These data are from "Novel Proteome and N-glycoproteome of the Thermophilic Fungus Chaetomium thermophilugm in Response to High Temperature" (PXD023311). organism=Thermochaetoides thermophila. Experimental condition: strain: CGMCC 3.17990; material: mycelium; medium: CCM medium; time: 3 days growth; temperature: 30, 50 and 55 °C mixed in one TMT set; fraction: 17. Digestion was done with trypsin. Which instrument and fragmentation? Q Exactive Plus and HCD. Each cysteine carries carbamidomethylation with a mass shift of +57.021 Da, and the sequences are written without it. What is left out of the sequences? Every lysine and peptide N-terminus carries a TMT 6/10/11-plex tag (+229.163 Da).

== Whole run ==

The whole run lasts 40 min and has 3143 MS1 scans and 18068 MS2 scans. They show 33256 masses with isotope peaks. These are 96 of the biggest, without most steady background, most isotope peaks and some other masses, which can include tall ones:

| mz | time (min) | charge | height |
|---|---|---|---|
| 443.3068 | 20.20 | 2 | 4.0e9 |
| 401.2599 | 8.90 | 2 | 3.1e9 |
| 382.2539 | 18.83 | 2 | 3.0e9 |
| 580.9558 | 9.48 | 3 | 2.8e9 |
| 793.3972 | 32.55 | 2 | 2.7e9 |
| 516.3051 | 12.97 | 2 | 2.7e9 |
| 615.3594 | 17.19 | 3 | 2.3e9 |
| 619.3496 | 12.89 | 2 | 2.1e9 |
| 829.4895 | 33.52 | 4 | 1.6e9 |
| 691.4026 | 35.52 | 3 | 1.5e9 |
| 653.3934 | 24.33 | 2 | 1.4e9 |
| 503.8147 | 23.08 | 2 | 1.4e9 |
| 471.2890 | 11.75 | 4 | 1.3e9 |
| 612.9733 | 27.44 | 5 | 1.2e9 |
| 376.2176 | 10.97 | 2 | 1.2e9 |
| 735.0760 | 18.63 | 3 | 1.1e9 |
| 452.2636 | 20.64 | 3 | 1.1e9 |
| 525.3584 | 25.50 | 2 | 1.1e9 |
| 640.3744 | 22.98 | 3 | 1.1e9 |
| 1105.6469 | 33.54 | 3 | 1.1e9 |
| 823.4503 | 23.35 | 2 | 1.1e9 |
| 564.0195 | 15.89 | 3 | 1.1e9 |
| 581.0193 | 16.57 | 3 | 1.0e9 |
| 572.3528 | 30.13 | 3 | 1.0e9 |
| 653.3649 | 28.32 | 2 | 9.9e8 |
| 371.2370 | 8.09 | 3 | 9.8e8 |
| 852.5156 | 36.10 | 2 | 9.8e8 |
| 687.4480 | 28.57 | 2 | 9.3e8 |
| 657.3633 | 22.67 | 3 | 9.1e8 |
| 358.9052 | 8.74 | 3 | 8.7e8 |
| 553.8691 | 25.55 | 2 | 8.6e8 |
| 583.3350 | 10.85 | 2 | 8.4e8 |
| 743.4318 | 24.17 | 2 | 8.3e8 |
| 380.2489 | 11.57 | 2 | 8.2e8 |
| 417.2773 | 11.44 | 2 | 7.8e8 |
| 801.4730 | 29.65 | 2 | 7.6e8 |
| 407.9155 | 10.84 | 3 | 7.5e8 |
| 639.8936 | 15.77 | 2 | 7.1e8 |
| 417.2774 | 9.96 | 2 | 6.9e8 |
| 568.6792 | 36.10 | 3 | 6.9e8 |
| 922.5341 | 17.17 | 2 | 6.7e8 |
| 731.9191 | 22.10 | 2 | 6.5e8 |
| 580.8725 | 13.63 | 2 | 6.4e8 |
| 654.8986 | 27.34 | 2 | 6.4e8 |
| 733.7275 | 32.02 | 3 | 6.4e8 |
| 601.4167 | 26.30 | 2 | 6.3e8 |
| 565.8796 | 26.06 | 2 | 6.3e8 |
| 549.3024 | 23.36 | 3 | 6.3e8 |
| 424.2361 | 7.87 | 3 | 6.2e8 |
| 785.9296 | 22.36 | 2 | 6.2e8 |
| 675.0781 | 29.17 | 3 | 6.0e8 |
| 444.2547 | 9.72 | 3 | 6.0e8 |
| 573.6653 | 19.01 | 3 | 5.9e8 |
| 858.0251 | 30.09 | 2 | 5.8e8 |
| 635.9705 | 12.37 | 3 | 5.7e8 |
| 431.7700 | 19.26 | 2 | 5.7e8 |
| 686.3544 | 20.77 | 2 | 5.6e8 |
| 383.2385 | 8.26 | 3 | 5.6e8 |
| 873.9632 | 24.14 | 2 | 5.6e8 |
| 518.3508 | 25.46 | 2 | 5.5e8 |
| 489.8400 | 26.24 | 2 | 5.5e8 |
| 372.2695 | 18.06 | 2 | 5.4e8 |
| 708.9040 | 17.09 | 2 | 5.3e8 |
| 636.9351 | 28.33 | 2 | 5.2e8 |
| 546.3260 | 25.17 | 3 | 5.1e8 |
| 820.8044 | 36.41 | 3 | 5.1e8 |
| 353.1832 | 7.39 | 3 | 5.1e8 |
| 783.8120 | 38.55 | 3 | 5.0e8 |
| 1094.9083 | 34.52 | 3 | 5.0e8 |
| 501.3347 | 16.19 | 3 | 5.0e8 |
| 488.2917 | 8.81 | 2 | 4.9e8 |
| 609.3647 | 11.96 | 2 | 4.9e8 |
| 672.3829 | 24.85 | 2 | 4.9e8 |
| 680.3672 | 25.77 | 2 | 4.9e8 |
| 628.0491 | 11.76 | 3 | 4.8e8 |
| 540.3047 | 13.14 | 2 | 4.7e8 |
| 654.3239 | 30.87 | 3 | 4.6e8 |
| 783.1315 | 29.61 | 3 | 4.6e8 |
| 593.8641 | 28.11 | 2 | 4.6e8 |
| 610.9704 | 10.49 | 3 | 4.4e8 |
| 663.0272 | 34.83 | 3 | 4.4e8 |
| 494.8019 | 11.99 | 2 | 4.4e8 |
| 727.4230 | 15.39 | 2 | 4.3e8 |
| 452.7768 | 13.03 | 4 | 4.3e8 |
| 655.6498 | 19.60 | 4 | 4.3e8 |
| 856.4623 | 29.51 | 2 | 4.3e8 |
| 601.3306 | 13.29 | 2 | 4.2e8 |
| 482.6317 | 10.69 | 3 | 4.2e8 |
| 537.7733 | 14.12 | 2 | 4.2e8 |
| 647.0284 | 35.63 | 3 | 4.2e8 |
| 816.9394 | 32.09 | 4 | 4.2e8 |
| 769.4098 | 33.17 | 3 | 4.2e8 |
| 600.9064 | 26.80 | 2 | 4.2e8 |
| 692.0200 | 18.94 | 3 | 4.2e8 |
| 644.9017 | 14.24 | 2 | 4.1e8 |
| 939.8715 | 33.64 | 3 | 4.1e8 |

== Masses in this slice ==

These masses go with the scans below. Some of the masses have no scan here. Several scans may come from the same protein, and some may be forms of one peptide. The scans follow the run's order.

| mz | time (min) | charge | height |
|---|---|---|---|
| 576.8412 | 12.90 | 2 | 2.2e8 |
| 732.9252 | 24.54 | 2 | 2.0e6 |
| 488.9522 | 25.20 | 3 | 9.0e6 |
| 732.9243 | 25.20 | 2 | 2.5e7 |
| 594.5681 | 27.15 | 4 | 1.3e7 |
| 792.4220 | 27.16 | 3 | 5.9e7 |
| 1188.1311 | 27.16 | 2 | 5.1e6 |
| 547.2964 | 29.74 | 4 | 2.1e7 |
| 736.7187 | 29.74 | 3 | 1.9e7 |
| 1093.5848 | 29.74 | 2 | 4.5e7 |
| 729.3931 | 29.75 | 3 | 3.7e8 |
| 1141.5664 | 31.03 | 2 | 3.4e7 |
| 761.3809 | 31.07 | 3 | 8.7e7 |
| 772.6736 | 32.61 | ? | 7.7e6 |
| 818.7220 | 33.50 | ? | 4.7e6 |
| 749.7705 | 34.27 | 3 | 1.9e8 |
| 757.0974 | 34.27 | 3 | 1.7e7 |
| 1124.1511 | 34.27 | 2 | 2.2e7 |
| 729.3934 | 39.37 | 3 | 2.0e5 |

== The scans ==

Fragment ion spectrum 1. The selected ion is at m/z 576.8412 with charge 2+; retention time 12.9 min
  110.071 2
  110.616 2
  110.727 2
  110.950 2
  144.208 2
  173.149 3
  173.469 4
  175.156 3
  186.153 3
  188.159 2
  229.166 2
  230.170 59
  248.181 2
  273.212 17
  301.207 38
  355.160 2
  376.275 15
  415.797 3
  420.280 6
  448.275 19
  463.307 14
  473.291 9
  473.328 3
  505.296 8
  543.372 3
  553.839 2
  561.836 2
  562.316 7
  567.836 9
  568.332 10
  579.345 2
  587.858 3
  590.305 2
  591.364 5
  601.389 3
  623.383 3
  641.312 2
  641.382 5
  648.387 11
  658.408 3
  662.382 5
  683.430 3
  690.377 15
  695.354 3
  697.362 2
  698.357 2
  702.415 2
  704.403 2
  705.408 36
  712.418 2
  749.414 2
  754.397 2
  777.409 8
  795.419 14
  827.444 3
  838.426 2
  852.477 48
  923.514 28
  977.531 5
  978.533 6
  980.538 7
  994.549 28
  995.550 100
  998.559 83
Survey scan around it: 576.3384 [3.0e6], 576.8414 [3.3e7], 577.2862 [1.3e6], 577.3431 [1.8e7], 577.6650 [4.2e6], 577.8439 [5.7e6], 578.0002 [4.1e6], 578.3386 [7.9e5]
Proposed sequence: AFGGQSK
Estimated confidence: confident, 99%
Fragment ions: 376.275 -> y1 | 463.307 -> y2 | 591.364 -> y3 | 648.387 -> y4 | 705.408 -> y5 | 852.477 -> y6 | 301.207 -> b1 | 448.275 -> b2 | 505.296 -> b3 | 562.316 -> b4 | 690.377 -> b5 | 777.409 -> b6 | 273.212 -> a1 | 420.280 -> a2 | 662.382 -> a5 | 749.414 -> a6 | 567.836 -> parent-18^2 | 568.332 -> parent-17^2 | 230.170 -> intact tag

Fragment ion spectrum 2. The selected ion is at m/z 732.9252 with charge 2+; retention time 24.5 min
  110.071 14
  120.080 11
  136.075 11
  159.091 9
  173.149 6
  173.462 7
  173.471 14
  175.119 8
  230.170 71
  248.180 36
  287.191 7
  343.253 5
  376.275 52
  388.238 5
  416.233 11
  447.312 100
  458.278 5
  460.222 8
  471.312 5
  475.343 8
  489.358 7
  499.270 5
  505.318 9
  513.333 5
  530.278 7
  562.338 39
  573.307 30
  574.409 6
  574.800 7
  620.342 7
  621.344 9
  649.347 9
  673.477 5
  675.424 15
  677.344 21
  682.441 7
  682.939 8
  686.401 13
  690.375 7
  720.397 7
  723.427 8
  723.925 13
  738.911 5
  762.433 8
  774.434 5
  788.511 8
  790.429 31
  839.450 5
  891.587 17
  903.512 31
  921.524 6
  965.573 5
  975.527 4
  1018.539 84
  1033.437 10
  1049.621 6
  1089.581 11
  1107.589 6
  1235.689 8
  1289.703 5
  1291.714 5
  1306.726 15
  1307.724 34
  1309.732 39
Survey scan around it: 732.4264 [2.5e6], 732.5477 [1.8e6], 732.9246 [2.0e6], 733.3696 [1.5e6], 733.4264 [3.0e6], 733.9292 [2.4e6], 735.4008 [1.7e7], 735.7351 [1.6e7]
Proposed sequence: GEGGFLLN(deam)AK
Estimated confidence: confident, 99%
Fragment ions: 376.275 -> y1 | 447.312 -> y2 | 562.338 -> y3 | 675.424 -> y4 | 788.511 -> y5 | 1049.621 -> y8 | 287.191 -> b1 | 416.233 -> b2 | 530.278 -> b4 | 677.344 -> b5 | 790.429 -> b6 | 903.512 -> b7 | 1018.539 -> b8 | 1089.581 -> b9 | 388.238 -> a2 | 649.347 -> a5 | 762.433 -> a6 | 723.925 -> parent-18^2 | 120.080 -> imm(F) | 230.170 -> intact tag

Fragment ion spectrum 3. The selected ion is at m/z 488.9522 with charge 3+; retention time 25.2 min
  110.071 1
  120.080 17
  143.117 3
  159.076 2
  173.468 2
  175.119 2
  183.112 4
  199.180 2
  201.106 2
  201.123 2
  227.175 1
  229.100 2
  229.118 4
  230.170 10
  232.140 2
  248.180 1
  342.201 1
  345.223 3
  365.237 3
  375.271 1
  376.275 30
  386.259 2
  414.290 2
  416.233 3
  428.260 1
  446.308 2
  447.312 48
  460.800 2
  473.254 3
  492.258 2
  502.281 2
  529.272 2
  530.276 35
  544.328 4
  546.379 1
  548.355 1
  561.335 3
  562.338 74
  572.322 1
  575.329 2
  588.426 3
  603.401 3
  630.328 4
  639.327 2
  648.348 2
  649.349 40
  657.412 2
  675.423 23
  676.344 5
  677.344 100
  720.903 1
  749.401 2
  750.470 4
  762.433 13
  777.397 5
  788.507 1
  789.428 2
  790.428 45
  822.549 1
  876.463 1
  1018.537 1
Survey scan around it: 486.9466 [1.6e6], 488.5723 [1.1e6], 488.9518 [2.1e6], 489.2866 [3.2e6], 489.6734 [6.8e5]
Same neutral mass as scan 2, at another charge. Shared peaks include that scan's b5, b6, b8, y1, y2, y3, y4 and y5.
Proposed sequence: GEGGFLLN(deam)AK
Estimated confidence: confident, 99%
Fragment ions: 376.275 -> y1 | 447.312 -> y2 | 562.338 -> y3 | 675.423 -> y4 | 788.507 -> y5 | 416.233 -> b2 | 473.254 -> b3 | 530.276 -> b4 | 677.344 -> b5 | 790.428 -> b6 | 1018.537 -> b8 | 544.328 -> y3-18 | 657.412 -> y4-18 | 502.281 -> a4 | 649.349 -> a5 | 762.433 -> a6 | 199.180 -> int LL-28 | 201.123 -> int LN(deam)-28 | 227.175 -> int LL | 229.118 -> int LN(deam) | 342.201 -> int LLN(deam) | 120.080 -> imm(F) | 230.170 -> intact tag

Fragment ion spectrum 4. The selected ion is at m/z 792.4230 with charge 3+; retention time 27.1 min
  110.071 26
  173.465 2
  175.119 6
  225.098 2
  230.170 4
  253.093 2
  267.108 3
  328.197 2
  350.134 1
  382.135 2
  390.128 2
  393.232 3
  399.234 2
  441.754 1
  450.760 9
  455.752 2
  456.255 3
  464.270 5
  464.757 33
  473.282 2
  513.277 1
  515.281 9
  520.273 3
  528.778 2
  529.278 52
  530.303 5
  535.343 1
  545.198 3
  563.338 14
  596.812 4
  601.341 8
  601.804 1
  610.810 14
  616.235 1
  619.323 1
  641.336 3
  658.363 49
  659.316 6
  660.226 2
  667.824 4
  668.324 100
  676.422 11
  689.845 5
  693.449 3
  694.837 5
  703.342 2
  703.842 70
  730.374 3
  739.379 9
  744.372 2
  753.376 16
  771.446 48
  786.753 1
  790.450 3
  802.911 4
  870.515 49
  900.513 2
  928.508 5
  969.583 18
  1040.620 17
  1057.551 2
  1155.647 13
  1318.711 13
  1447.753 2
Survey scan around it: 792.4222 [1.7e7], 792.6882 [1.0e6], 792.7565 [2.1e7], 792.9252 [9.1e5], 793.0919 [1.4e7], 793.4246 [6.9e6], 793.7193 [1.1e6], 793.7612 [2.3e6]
Proposed sequence: YAVIDHEYDAVVIGAGGAGLR
Estimated confidence: confident, 99%
Fragment ions: 175.119 -> y1 | 473.282 -> y5 | 530.303 -> y6 | 601.341 -> y7 | 658.363 -> y8 | 771.446 -> y9 | 870.515 -> y10 | 969.583 -> y11 | 1040.620 -> y12 | 1155.647 -> y13 | 1318.711 -> y14 | 1447.753 -> y15 | 393.232 -> b1 | 464.270 -> b2 | 563.338 -> b3 | 676.422 -> b4 | 928.508 -> b6 | 464.757 -> b6^2 | 1057.551 -> b7 | 529.278 -> b7^2 | 610.810 -> b8^2 | 668.324 -> b9^2 | 703.842 -> b10^2 | 753.376 -> b11^2 | 802.911 -> b12^2 | 328.197 -> y3-17 | 399.234 -> y4-17 | 456.255 -> y5-17 | 513.277 -> y6-17 | 641.336 -> y8-17 | 455.752 -> b6-18^2 | 520.273 -> b7-18^2 | 601.804 -> b8-18^2 | 659.316 -> b9-18^2 | 694.837 -> b10-18^2 | 744.372 -> b11-18^2 | 535.343 -> a3 | 900.513 -> a6 | 786.753 -> parent-17^3 | 225.098 -> int DH-28 | 253.093 -> int DH | 267.108 -> int HE | 350.134 -> int YDA | 382.135 -> int DHE | 545.198 -> int DHEY | 110.071 -> imm(H) | 230.170 -> intact tag

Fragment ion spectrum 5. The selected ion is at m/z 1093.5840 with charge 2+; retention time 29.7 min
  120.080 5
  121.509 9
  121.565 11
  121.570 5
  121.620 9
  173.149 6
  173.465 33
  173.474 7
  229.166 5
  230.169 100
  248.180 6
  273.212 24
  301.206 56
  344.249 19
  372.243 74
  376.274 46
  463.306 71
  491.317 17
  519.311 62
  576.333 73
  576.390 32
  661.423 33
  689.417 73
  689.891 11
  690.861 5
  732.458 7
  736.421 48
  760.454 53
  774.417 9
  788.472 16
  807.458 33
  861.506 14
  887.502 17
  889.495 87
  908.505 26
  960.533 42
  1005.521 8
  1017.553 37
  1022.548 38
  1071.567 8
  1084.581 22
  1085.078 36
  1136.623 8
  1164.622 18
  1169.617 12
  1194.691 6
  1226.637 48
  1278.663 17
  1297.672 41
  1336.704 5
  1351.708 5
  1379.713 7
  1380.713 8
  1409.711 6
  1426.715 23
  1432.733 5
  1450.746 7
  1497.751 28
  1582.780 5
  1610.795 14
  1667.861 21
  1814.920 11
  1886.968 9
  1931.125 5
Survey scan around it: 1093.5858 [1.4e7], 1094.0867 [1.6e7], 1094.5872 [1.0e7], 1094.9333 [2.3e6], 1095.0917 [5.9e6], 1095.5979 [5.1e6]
Proposed sequence: AAFGLAEAGFNTACISK
Estimated confidence: confident, 99%
Fragment ions: 376.274 -> y1 | 463.306 -> y2 | 576.390 -> y3 | 736.421 -> y4 | 807.458 -> y5 | 908.505 -> y6 | 1022.548 -> y7 | 1169.617 -> y8 | 1226.637 -> y9 | 1297.672 -> y10 | 1426.715 -> y11 | 1497.751 -> y12 | 1667.861 -> y14 | 1814.920 -> y15 | 301.206 -> b1 | 372.243 -> b2 | 519.311 -> b3 | 576.333 -> b4 | 689.417 -> b5 | 760.454 -> b6 | 889.495 -> b7 | 960.533 -> b8 | 1017.553 -> b9 | 1164.622 -> b10 | 1278.663 -> b11 | 1379.713 -> b12 | 1450.746 -> b13 | 1005.521 -> y7-17 | 1432.733 -> b13-18 | 273.212 -> a1 | 344.249 -> a2 | 491.317 -> a3 | 661.423 -> a5 | 732.458 -> a6 | 861.506 -> a7 | 1136.623 -> a10 | 1084.581 -> parent-18^2 | 1085.078 -> parent-17^2 | 120.080 -> imm(F) | 230.169 -> intact tag | 1380.713 -> b12 M+1

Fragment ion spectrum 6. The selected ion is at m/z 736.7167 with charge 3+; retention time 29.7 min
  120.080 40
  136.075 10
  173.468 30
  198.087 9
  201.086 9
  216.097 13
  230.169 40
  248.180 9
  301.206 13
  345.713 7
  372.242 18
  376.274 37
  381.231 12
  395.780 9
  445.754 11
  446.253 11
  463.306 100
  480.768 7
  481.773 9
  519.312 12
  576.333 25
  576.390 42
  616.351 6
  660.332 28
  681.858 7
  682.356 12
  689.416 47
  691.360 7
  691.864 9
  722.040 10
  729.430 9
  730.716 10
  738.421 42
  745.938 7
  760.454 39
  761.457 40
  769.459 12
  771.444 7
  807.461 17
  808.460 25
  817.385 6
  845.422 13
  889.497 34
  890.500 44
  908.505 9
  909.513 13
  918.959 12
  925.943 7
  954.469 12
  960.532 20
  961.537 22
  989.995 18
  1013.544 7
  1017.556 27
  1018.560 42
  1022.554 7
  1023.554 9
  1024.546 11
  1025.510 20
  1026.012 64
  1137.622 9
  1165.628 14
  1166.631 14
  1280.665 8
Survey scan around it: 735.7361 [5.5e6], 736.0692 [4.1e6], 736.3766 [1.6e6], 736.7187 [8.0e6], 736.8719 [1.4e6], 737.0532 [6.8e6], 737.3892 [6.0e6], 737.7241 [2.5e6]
Proposed sequence: no confident match

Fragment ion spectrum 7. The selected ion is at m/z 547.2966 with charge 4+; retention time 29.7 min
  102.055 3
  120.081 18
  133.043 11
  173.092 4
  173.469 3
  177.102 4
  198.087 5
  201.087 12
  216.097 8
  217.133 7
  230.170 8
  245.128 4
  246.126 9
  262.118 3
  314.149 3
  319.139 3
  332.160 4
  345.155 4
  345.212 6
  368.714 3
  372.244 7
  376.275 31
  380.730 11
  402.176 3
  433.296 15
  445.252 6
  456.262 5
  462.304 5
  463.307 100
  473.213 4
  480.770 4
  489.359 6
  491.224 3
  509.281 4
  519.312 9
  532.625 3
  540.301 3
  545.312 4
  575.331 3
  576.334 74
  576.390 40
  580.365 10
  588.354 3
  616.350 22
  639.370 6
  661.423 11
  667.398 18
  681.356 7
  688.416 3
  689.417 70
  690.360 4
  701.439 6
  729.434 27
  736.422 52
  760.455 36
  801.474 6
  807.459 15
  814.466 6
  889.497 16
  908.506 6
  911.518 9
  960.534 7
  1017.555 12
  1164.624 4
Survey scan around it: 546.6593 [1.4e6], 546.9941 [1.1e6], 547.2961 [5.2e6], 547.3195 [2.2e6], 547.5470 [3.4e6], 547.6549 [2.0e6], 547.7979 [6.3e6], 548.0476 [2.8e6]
Same neutral mass as scan 5, in a different charge state and at about the same time. Shared peaks include that scan's b9, b10, y1, y2, y3, y4, y5 and y6.
Proposed sequence: AAFGLAEAGFNTACISK
Estimated confidence: confident, 99%
Fragment ions: 376.275 -> y1 | 463.307 -> y2 | 576.390 -> y3 | 736.422 -> y4 | 368.714 -> y4^2 | 807.459 -> y5 | 908.506 -> y6 | 372.244 -> b2 | 519.312 -> b3 | 576.334 -> b4 | 689.417 -> b5 | 760.455 -> b6 | 889.497 -> b7 | 960.534 -> b8 | 1017.555 -> b9 | 1164.624 -> b10 | 661.423 -> a5 | 173.092 -> int TA | 198.087 -> int NT-18 | 201.087 -> int AE | 216.097 -> int NT | 262.118 -> int FN | 319.139 -> int GFN | 102.055 -> imm(E) | 120.081 -> imm(F) | 133.043 -> imm(C(cam)) | 230.170 -> intact tag

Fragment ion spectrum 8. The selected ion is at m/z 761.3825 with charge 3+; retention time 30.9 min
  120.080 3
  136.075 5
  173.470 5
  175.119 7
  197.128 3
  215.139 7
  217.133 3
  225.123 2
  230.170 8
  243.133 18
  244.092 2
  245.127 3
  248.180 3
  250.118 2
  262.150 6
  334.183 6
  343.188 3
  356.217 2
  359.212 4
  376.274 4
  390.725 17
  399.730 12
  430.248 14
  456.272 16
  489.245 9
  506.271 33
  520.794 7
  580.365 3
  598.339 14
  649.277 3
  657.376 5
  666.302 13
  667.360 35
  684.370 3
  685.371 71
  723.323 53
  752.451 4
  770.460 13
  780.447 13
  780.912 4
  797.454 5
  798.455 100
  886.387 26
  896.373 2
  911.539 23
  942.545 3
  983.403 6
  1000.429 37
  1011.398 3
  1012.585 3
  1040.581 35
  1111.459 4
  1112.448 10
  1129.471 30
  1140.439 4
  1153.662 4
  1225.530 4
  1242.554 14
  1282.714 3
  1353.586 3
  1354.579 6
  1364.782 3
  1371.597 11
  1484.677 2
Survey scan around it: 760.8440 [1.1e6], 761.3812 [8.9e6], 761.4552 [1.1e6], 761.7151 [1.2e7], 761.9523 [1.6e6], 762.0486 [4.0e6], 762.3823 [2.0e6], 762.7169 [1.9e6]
Proposed sequence: EAPASIIELENYGCPFSR
Estimated confidence: confident, 99%
Fragment ions: 175.119 -> y1 | 262.150 -> y2 | 506.271 -> y4 | 666.302 -> y5 | 723.323 -> y6 | 886.387 -> y7 | 1000.429 -> y8 | 1129.471 -> y9 | 1242.554 -> y10 | 1371.597 -> y11 | 1484.677 -> y12 | 359.212 -> b1 | 430.248 -> b2 | 598.339 -> b4 | 685.371 -> b5 | 798.455 -> b6 | 911.539 -> b7 | 1040.581 -> b8 | 1153.662 -> b9 | 1282.714 -> b10 | 245.127 -> y2-17 | 489.245 -> y4-17 | 649.277 -> y5-17 | 983.403 -> y8-17 | 1111.459 -> y9-18 | 1112.448 -> y9-17 | 1225.530 -> y10-17 | 1353.586 -> y11-18 | 1354.579 -> y11-17 | 667.360 -> b5-18 | 780.447 -> b6-18 | 657.376 -> a5 | 770.460 -> a6 | 1012.585 -> a8 | 215.139 -> int IE-28 | 225.123 -> int IE-18 | 243.133 -> int IE | 244.092 -> int EN | 356.217 -> int IIE | 120.080 -> imm(F) | 136.075 -> imm(Y) | 230.170 -> intact tag

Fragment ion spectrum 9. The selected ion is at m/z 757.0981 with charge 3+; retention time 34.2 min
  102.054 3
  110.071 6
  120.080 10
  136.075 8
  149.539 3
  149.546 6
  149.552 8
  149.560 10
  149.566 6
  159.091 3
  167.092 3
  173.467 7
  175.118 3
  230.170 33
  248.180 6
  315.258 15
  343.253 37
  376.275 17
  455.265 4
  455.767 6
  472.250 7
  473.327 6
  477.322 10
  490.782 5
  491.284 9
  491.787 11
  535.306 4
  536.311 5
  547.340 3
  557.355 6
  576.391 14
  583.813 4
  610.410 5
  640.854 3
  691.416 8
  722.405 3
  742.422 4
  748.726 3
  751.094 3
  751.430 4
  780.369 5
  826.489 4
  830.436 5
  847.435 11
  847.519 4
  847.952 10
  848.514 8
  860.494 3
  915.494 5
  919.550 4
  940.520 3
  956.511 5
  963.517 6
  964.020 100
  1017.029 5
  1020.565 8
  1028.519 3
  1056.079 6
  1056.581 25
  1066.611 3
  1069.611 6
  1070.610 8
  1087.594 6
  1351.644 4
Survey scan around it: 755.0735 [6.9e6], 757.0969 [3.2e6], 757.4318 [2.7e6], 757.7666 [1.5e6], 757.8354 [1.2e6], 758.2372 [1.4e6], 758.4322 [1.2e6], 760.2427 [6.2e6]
Proposed sequence: none found

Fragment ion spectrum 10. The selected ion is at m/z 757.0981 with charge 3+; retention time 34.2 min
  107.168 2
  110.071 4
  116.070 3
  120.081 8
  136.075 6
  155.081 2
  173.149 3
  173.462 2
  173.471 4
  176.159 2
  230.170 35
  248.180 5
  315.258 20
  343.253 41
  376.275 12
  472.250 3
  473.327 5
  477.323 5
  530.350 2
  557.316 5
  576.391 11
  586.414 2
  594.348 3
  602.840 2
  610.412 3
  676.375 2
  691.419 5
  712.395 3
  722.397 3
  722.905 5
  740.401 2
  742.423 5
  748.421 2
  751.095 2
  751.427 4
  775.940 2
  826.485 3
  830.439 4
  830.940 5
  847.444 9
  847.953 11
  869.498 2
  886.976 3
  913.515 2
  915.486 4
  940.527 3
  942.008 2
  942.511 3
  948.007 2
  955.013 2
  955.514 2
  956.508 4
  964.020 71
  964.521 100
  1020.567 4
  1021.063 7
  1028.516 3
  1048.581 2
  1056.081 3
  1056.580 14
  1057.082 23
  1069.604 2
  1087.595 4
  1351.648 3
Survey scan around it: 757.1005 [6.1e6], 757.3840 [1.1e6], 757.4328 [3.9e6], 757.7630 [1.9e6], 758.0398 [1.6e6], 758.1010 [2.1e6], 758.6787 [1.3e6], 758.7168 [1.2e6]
Proposed sequence: LPGISETAAIFAGVDVTK with a sodium ion in place of a proton (+21.982 Da); the site is not settled
Estimated confidence: probable, 90%
Fragment ions: 376.275 -> y1 | 477.323 -> y2 | 576.391 -> y3 | 869.498 -> y6 | 940.527 -> y7 | 1087.595 -> y8 | 722.397 -> y12^2 | 830.439 -> y14^2 | 886.976 -> y15^2 | 915.486 -> y16^2 | 964.020 -> y17^2 | 343.253 -> b1 | 610.412 -> b4 | 826.485 -> b6 | 1069.604 -> b9 | 955.013 -> y17-18^2 | 955.514 -> y17-17^2 | 315.258 -> a1 | 751.095 -> parent-18^3 | 751.427 -> parent-17^3 | 120.081 -> imm(F) | 230.170 -> intact tag | 722.905 -> y12^2 M+1 | 830.940 -> y14^2 M+1 | 964.521 -> y17^2 M+1

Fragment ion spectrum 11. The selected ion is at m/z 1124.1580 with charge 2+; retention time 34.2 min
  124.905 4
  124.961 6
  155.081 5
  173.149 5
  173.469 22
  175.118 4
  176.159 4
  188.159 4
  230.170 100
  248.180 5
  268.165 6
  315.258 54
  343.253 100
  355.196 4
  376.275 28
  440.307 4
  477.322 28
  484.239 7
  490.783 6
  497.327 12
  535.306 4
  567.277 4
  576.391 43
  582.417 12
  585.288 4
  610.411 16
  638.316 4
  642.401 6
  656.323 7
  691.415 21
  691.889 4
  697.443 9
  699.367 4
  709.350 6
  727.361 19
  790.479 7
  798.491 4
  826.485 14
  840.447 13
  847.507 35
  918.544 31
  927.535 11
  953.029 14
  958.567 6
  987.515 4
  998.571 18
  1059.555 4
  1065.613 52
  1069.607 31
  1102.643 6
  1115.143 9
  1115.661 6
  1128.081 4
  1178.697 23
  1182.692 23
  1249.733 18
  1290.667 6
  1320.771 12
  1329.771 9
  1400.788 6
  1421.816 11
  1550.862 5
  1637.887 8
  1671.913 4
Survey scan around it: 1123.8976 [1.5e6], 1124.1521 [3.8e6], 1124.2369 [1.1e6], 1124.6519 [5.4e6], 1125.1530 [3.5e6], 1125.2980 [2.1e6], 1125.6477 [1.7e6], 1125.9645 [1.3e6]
Compared with scan 10, the neutral mass is about 21.97 Da lighter. Shared peaks include that scan's b1, b4, b6, b9, y1, y2 and y3. Moved by the same mass, divided by the ion's charge: that scan's y6 to 847.507, y7 to 918.544, y8 to 1065.613, y17^2 to 953.029.
Proposed sequence: LPGISETAAIFAGVDVTK
Estimated confidence: probable, 90%
Fragment ions: 376.275 -> y1 | 477.322 -> y2 | 576.391 -> y3 | 691.415 -> y4 | 790.479 -> y5 | 847.507 -> y6 | 918.544 -> y7 | 1065.613 -> y8 | 1178.697 -> y9 | 1249.733 -> y10 | 1320.771 -> y11 | 1421.816 -> y12 | 1550.862 -> y13 | 1637.887 -> y14 | 953.029 -> y17^2 | 343.253 -> b1 | 440.307 -> b2 | 497.327 -> b3 | 610.411 -> b4 | 697.443 -> b5 | 826.485 -> b6 | 927.535 -> b7 | 998.571 -> b8 | 1069.607 -> b9 | 1182.692 -> b10 | 1400.788 -> b12 | 1671.913 -> b15 | 315.258 -> a1 | 582.417 -> a4 | 798.491 -> a6 | 1115.143 -> parent-18^2 | 155.081 -> int PG | 268.165 -> int PGI | 355.196 -> int PGIS | 484.239 -> int PGISE | 585.288 -> int PGISET | 230.170 -> intact tag

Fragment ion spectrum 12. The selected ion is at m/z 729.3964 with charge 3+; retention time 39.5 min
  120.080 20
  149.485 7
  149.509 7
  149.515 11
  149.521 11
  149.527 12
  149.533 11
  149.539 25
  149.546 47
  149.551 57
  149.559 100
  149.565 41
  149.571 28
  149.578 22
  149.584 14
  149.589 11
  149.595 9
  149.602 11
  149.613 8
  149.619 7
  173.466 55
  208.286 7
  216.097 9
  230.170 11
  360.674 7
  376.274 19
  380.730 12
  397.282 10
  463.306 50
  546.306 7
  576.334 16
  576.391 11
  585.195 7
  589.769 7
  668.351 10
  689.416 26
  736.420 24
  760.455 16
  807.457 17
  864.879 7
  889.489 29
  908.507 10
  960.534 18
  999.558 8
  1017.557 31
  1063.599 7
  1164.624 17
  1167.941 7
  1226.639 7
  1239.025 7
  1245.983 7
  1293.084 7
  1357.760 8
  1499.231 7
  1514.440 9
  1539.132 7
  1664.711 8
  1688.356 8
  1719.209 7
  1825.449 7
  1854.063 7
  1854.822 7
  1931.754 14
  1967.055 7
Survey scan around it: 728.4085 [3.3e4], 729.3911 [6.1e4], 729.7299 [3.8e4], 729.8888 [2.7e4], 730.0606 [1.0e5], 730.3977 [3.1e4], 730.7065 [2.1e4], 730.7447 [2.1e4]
The same neutral mass as scan 7, at another charge, but 10 min later. The peaks in common include scan 7's b9, b10, y1, y2, y3, y4, y5 and y6.
Proposed sequence: AAFGLAEAGFNTACISK
Estimated confidence: probable, 90%
Fragment ions: 376.274 -> y1 | 463.306 -> y2 | 576.391 -> y3 | 736.420 -> y4 | 807.457 -> y5 | 908.507 -> y6 | 1226.639 -> y9 | 576.334 -> b4 | 689.416 -> b5 | 760.455 -> b6 | 889.489 -> b7 | 960.534 -> b8 | 1017.557 -> b9 | 1164.624 -> b10 | 120.080 -> imm(F) | 230.170 -> intact tag

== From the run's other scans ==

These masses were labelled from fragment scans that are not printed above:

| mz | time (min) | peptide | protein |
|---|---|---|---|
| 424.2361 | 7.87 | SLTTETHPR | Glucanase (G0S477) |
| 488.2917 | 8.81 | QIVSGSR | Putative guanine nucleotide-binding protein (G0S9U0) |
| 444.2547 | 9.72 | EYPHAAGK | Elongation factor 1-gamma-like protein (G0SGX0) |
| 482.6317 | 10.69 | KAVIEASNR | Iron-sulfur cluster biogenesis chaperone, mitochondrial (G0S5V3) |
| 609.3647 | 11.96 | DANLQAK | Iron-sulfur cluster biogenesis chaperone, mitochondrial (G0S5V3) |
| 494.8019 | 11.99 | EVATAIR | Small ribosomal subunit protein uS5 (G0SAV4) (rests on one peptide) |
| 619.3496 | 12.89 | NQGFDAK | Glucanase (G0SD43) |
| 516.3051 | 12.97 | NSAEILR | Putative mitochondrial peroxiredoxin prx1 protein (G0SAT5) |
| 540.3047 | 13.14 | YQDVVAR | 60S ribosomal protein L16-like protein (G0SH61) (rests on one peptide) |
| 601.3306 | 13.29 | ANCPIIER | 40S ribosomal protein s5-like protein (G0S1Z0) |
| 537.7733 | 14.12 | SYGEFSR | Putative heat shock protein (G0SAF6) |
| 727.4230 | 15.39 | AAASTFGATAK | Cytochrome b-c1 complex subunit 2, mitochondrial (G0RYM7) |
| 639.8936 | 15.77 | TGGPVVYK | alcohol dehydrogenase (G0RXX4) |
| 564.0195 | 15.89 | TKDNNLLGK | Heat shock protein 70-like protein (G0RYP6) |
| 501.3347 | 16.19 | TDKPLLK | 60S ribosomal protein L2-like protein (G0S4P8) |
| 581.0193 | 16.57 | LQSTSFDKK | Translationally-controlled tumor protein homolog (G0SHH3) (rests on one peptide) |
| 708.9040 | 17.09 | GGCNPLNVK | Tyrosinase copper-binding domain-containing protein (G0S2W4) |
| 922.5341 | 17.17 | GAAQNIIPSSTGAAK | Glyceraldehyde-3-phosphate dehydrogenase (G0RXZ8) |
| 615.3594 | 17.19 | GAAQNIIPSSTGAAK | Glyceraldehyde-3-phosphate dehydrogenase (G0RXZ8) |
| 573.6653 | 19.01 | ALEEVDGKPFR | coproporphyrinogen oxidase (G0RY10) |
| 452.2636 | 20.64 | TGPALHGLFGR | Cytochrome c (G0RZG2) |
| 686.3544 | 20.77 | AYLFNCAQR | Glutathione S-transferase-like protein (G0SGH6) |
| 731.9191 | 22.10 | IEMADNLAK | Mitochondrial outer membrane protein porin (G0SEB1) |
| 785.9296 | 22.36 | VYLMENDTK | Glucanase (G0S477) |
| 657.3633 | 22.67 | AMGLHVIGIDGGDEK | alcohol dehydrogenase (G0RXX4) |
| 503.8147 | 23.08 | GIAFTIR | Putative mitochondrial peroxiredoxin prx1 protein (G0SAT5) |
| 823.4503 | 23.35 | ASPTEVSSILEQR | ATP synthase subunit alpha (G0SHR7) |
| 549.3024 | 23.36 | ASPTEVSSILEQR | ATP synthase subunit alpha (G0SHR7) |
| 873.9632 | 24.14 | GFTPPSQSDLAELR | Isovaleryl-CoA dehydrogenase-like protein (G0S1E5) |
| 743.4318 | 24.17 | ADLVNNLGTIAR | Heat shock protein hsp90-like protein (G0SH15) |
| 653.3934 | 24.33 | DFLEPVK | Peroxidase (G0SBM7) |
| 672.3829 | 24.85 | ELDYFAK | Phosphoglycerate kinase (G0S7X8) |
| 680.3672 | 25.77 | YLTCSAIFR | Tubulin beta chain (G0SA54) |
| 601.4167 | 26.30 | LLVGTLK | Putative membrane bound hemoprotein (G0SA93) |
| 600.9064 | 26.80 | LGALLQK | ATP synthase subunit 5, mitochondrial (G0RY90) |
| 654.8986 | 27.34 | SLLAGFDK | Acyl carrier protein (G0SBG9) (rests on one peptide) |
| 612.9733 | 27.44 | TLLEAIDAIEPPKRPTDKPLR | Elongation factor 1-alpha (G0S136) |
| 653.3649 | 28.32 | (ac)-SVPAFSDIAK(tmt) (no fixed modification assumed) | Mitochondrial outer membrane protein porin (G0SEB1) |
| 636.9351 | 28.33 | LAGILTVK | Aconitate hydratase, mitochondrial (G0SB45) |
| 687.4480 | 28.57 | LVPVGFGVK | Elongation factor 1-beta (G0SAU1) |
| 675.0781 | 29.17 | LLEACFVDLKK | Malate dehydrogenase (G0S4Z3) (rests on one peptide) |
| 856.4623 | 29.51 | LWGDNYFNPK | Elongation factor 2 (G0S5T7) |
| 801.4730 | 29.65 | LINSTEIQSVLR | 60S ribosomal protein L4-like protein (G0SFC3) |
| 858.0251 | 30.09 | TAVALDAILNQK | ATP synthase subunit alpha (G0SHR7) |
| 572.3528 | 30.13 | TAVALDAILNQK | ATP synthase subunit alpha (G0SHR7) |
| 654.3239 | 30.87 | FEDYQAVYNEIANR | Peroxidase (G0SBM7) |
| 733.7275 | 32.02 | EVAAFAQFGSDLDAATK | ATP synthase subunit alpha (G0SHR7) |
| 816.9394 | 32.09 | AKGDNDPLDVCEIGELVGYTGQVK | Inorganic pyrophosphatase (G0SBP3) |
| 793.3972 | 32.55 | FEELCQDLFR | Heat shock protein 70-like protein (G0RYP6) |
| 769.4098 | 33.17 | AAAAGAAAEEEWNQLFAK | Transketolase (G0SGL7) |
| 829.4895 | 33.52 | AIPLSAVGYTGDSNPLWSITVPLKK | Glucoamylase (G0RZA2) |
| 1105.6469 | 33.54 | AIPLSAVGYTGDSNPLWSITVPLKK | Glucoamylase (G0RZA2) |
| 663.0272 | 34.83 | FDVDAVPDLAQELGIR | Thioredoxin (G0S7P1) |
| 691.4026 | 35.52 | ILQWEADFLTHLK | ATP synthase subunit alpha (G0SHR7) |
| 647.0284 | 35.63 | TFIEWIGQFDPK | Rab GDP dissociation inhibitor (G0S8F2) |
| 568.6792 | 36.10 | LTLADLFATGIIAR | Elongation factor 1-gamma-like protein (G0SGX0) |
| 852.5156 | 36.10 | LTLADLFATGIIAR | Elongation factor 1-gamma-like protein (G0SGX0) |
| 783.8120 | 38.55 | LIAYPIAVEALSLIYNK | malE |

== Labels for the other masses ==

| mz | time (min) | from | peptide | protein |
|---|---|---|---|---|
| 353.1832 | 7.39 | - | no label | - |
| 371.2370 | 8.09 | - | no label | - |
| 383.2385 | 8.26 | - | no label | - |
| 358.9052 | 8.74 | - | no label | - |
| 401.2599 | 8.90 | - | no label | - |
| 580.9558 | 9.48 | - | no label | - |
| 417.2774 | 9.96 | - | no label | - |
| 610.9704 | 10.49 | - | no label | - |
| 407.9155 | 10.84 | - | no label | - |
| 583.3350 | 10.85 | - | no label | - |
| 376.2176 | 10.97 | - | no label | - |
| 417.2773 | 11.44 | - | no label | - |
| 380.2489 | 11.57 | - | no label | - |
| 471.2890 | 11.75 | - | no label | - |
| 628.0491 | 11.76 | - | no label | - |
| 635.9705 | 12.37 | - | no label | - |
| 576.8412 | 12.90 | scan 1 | AFGGQSK | Succinate dehydrogenase [ubiquinone] flavoprotein subunit, mitochondrial (G0SCP6) |
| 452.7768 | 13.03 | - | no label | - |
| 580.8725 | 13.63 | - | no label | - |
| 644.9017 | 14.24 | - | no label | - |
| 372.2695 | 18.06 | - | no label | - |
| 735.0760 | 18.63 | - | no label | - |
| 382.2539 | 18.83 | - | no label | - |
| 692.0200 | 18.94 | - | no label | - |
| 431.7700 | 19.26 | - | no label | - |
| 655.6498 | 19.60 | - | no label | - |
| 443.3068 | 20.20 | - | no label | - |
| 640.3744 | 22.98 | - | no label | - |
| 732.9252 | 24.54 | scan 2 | GEGGFLLN(deam)AK | Succinate dehydrogenase [ubiquinone] flavoprotein subunit, mitochondrial (G0SCP6) |
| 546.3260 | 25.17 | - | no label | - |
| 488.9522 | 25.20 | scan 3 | GEGGFLLN(deam)AK | Succinate dehydrogenase [ubiquinone] flavoprotein subunit, mitochondrial (G0SCP6) |
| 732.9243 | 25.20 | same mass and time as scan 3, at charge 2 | GEGGFLLN(deam)AK | Succinate dehydrogenase [ubiquinone] flavoprotein subunit, mitochondrial (G0SCP6) |
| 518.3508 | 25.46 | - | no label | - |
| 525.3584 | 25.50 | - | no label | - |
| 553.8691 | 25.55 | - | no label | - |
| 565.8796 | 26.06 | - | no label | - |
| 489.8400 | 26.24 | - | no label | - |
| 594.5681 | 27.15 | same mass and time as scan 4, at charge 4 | YAVIDHEYDAVVIGAGGAGLR | Succinate dehydrogenase [ubiquinone] flavoprotein subunit, mitochondrial (G0SCP6) |
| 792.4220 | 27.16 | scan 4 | YAVIDHEYDAVVIGAGGAGLR | Succinate dehydrogenase [ubiquinone] flavoprotein subunit, mitochondrial (G0SCP6) |
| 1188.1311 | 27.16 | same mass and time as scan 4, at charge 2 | YAVIDHEYDAVVIGAGGAGLR | Succinate dehydrogenase [ubiquinone] flavoprotein subunit, mitochondrial (G0SCP6) |
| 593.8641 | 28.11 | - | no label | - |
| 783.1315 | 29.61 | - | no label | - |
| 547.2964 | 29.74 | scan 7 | AAFGLAEAGFNTACISK | Succinate dehydrogenase [ubiquinone] flavoprotein subunit, mitochondrial (G0SCP6) |
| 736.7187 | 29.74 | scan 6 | no label | - |
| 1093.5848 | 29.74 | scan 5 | AAFGLAEAGFNTACISK | Succinate dehydrogenase [ubiquinone] flavoprotein subunit, mitochondrial (G0SCP6) |
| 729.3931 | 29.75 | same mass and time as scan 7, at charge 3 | AAFGLAEAGFNTACISK | Succinate dehydrogenase [ubiquinone] flavoprotein subunit, mitochondrial (G0SCP6) |
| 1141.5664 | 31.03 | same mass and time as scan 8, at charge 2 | EAPASIIELENYGCPFSR | Succinate dehydrogenase [ubiquinone] flavoprotein subunit, mitochondrial (G0SCP6) |
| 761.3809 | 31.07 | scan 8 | EAPASIIELENYGCPFSR | Succinate dehydrogenase [ubiquinone] flavoprotein subunit, mitochondrial (G0SCP6) |
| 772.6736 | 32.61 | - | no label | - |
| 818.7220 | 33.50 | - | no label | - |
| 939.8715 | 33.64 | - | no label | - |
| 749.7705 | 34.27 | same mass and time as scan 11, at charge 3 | LPGISETAAIFAGVDVTK | Succinate dehydrogenase [ubiquinone] flavoprotein subunit, mitochondrial (G0SCP6) |
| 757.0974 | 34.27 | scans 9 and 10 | LPGISETAAIFAGVDVTK with a sodium ion in place of a proton (+21.982 Da) (unlocalised) | Succinate dehydrogenase [ubiquinone] flavoprotein subunit, mitochondrial (G0SCP6) |
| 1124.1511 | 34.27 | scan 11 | LPGISETAAIFAGVDVTK | Succinate dehydrogenase [ubiquinone] flavoprotein subunit, mitochondrial (G0SCP6) |
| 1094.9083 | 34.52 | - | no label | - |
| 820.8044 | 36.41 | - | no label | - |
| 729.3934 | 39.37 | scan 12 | AAFGLAEAGFNTACISK | Succinate dehydrogenase [ubiquinone] flavoprotein subunit, mitochondrial (G0SCP6) |

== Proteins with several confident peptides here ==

- Scans 1, 2, 3, 4, 5, 7, 8, 10, 11 and 12: 6 peptides of Succinate dehydrogenase [ubiquinone] flavoprotein subunit, mitochondrial (CTHT_0057970, G0SCP6, Chaetomium thermophilum). These scans cover residues 56-93, 146-163, 173-179, 314-323 and 381-398 of its 649 residues.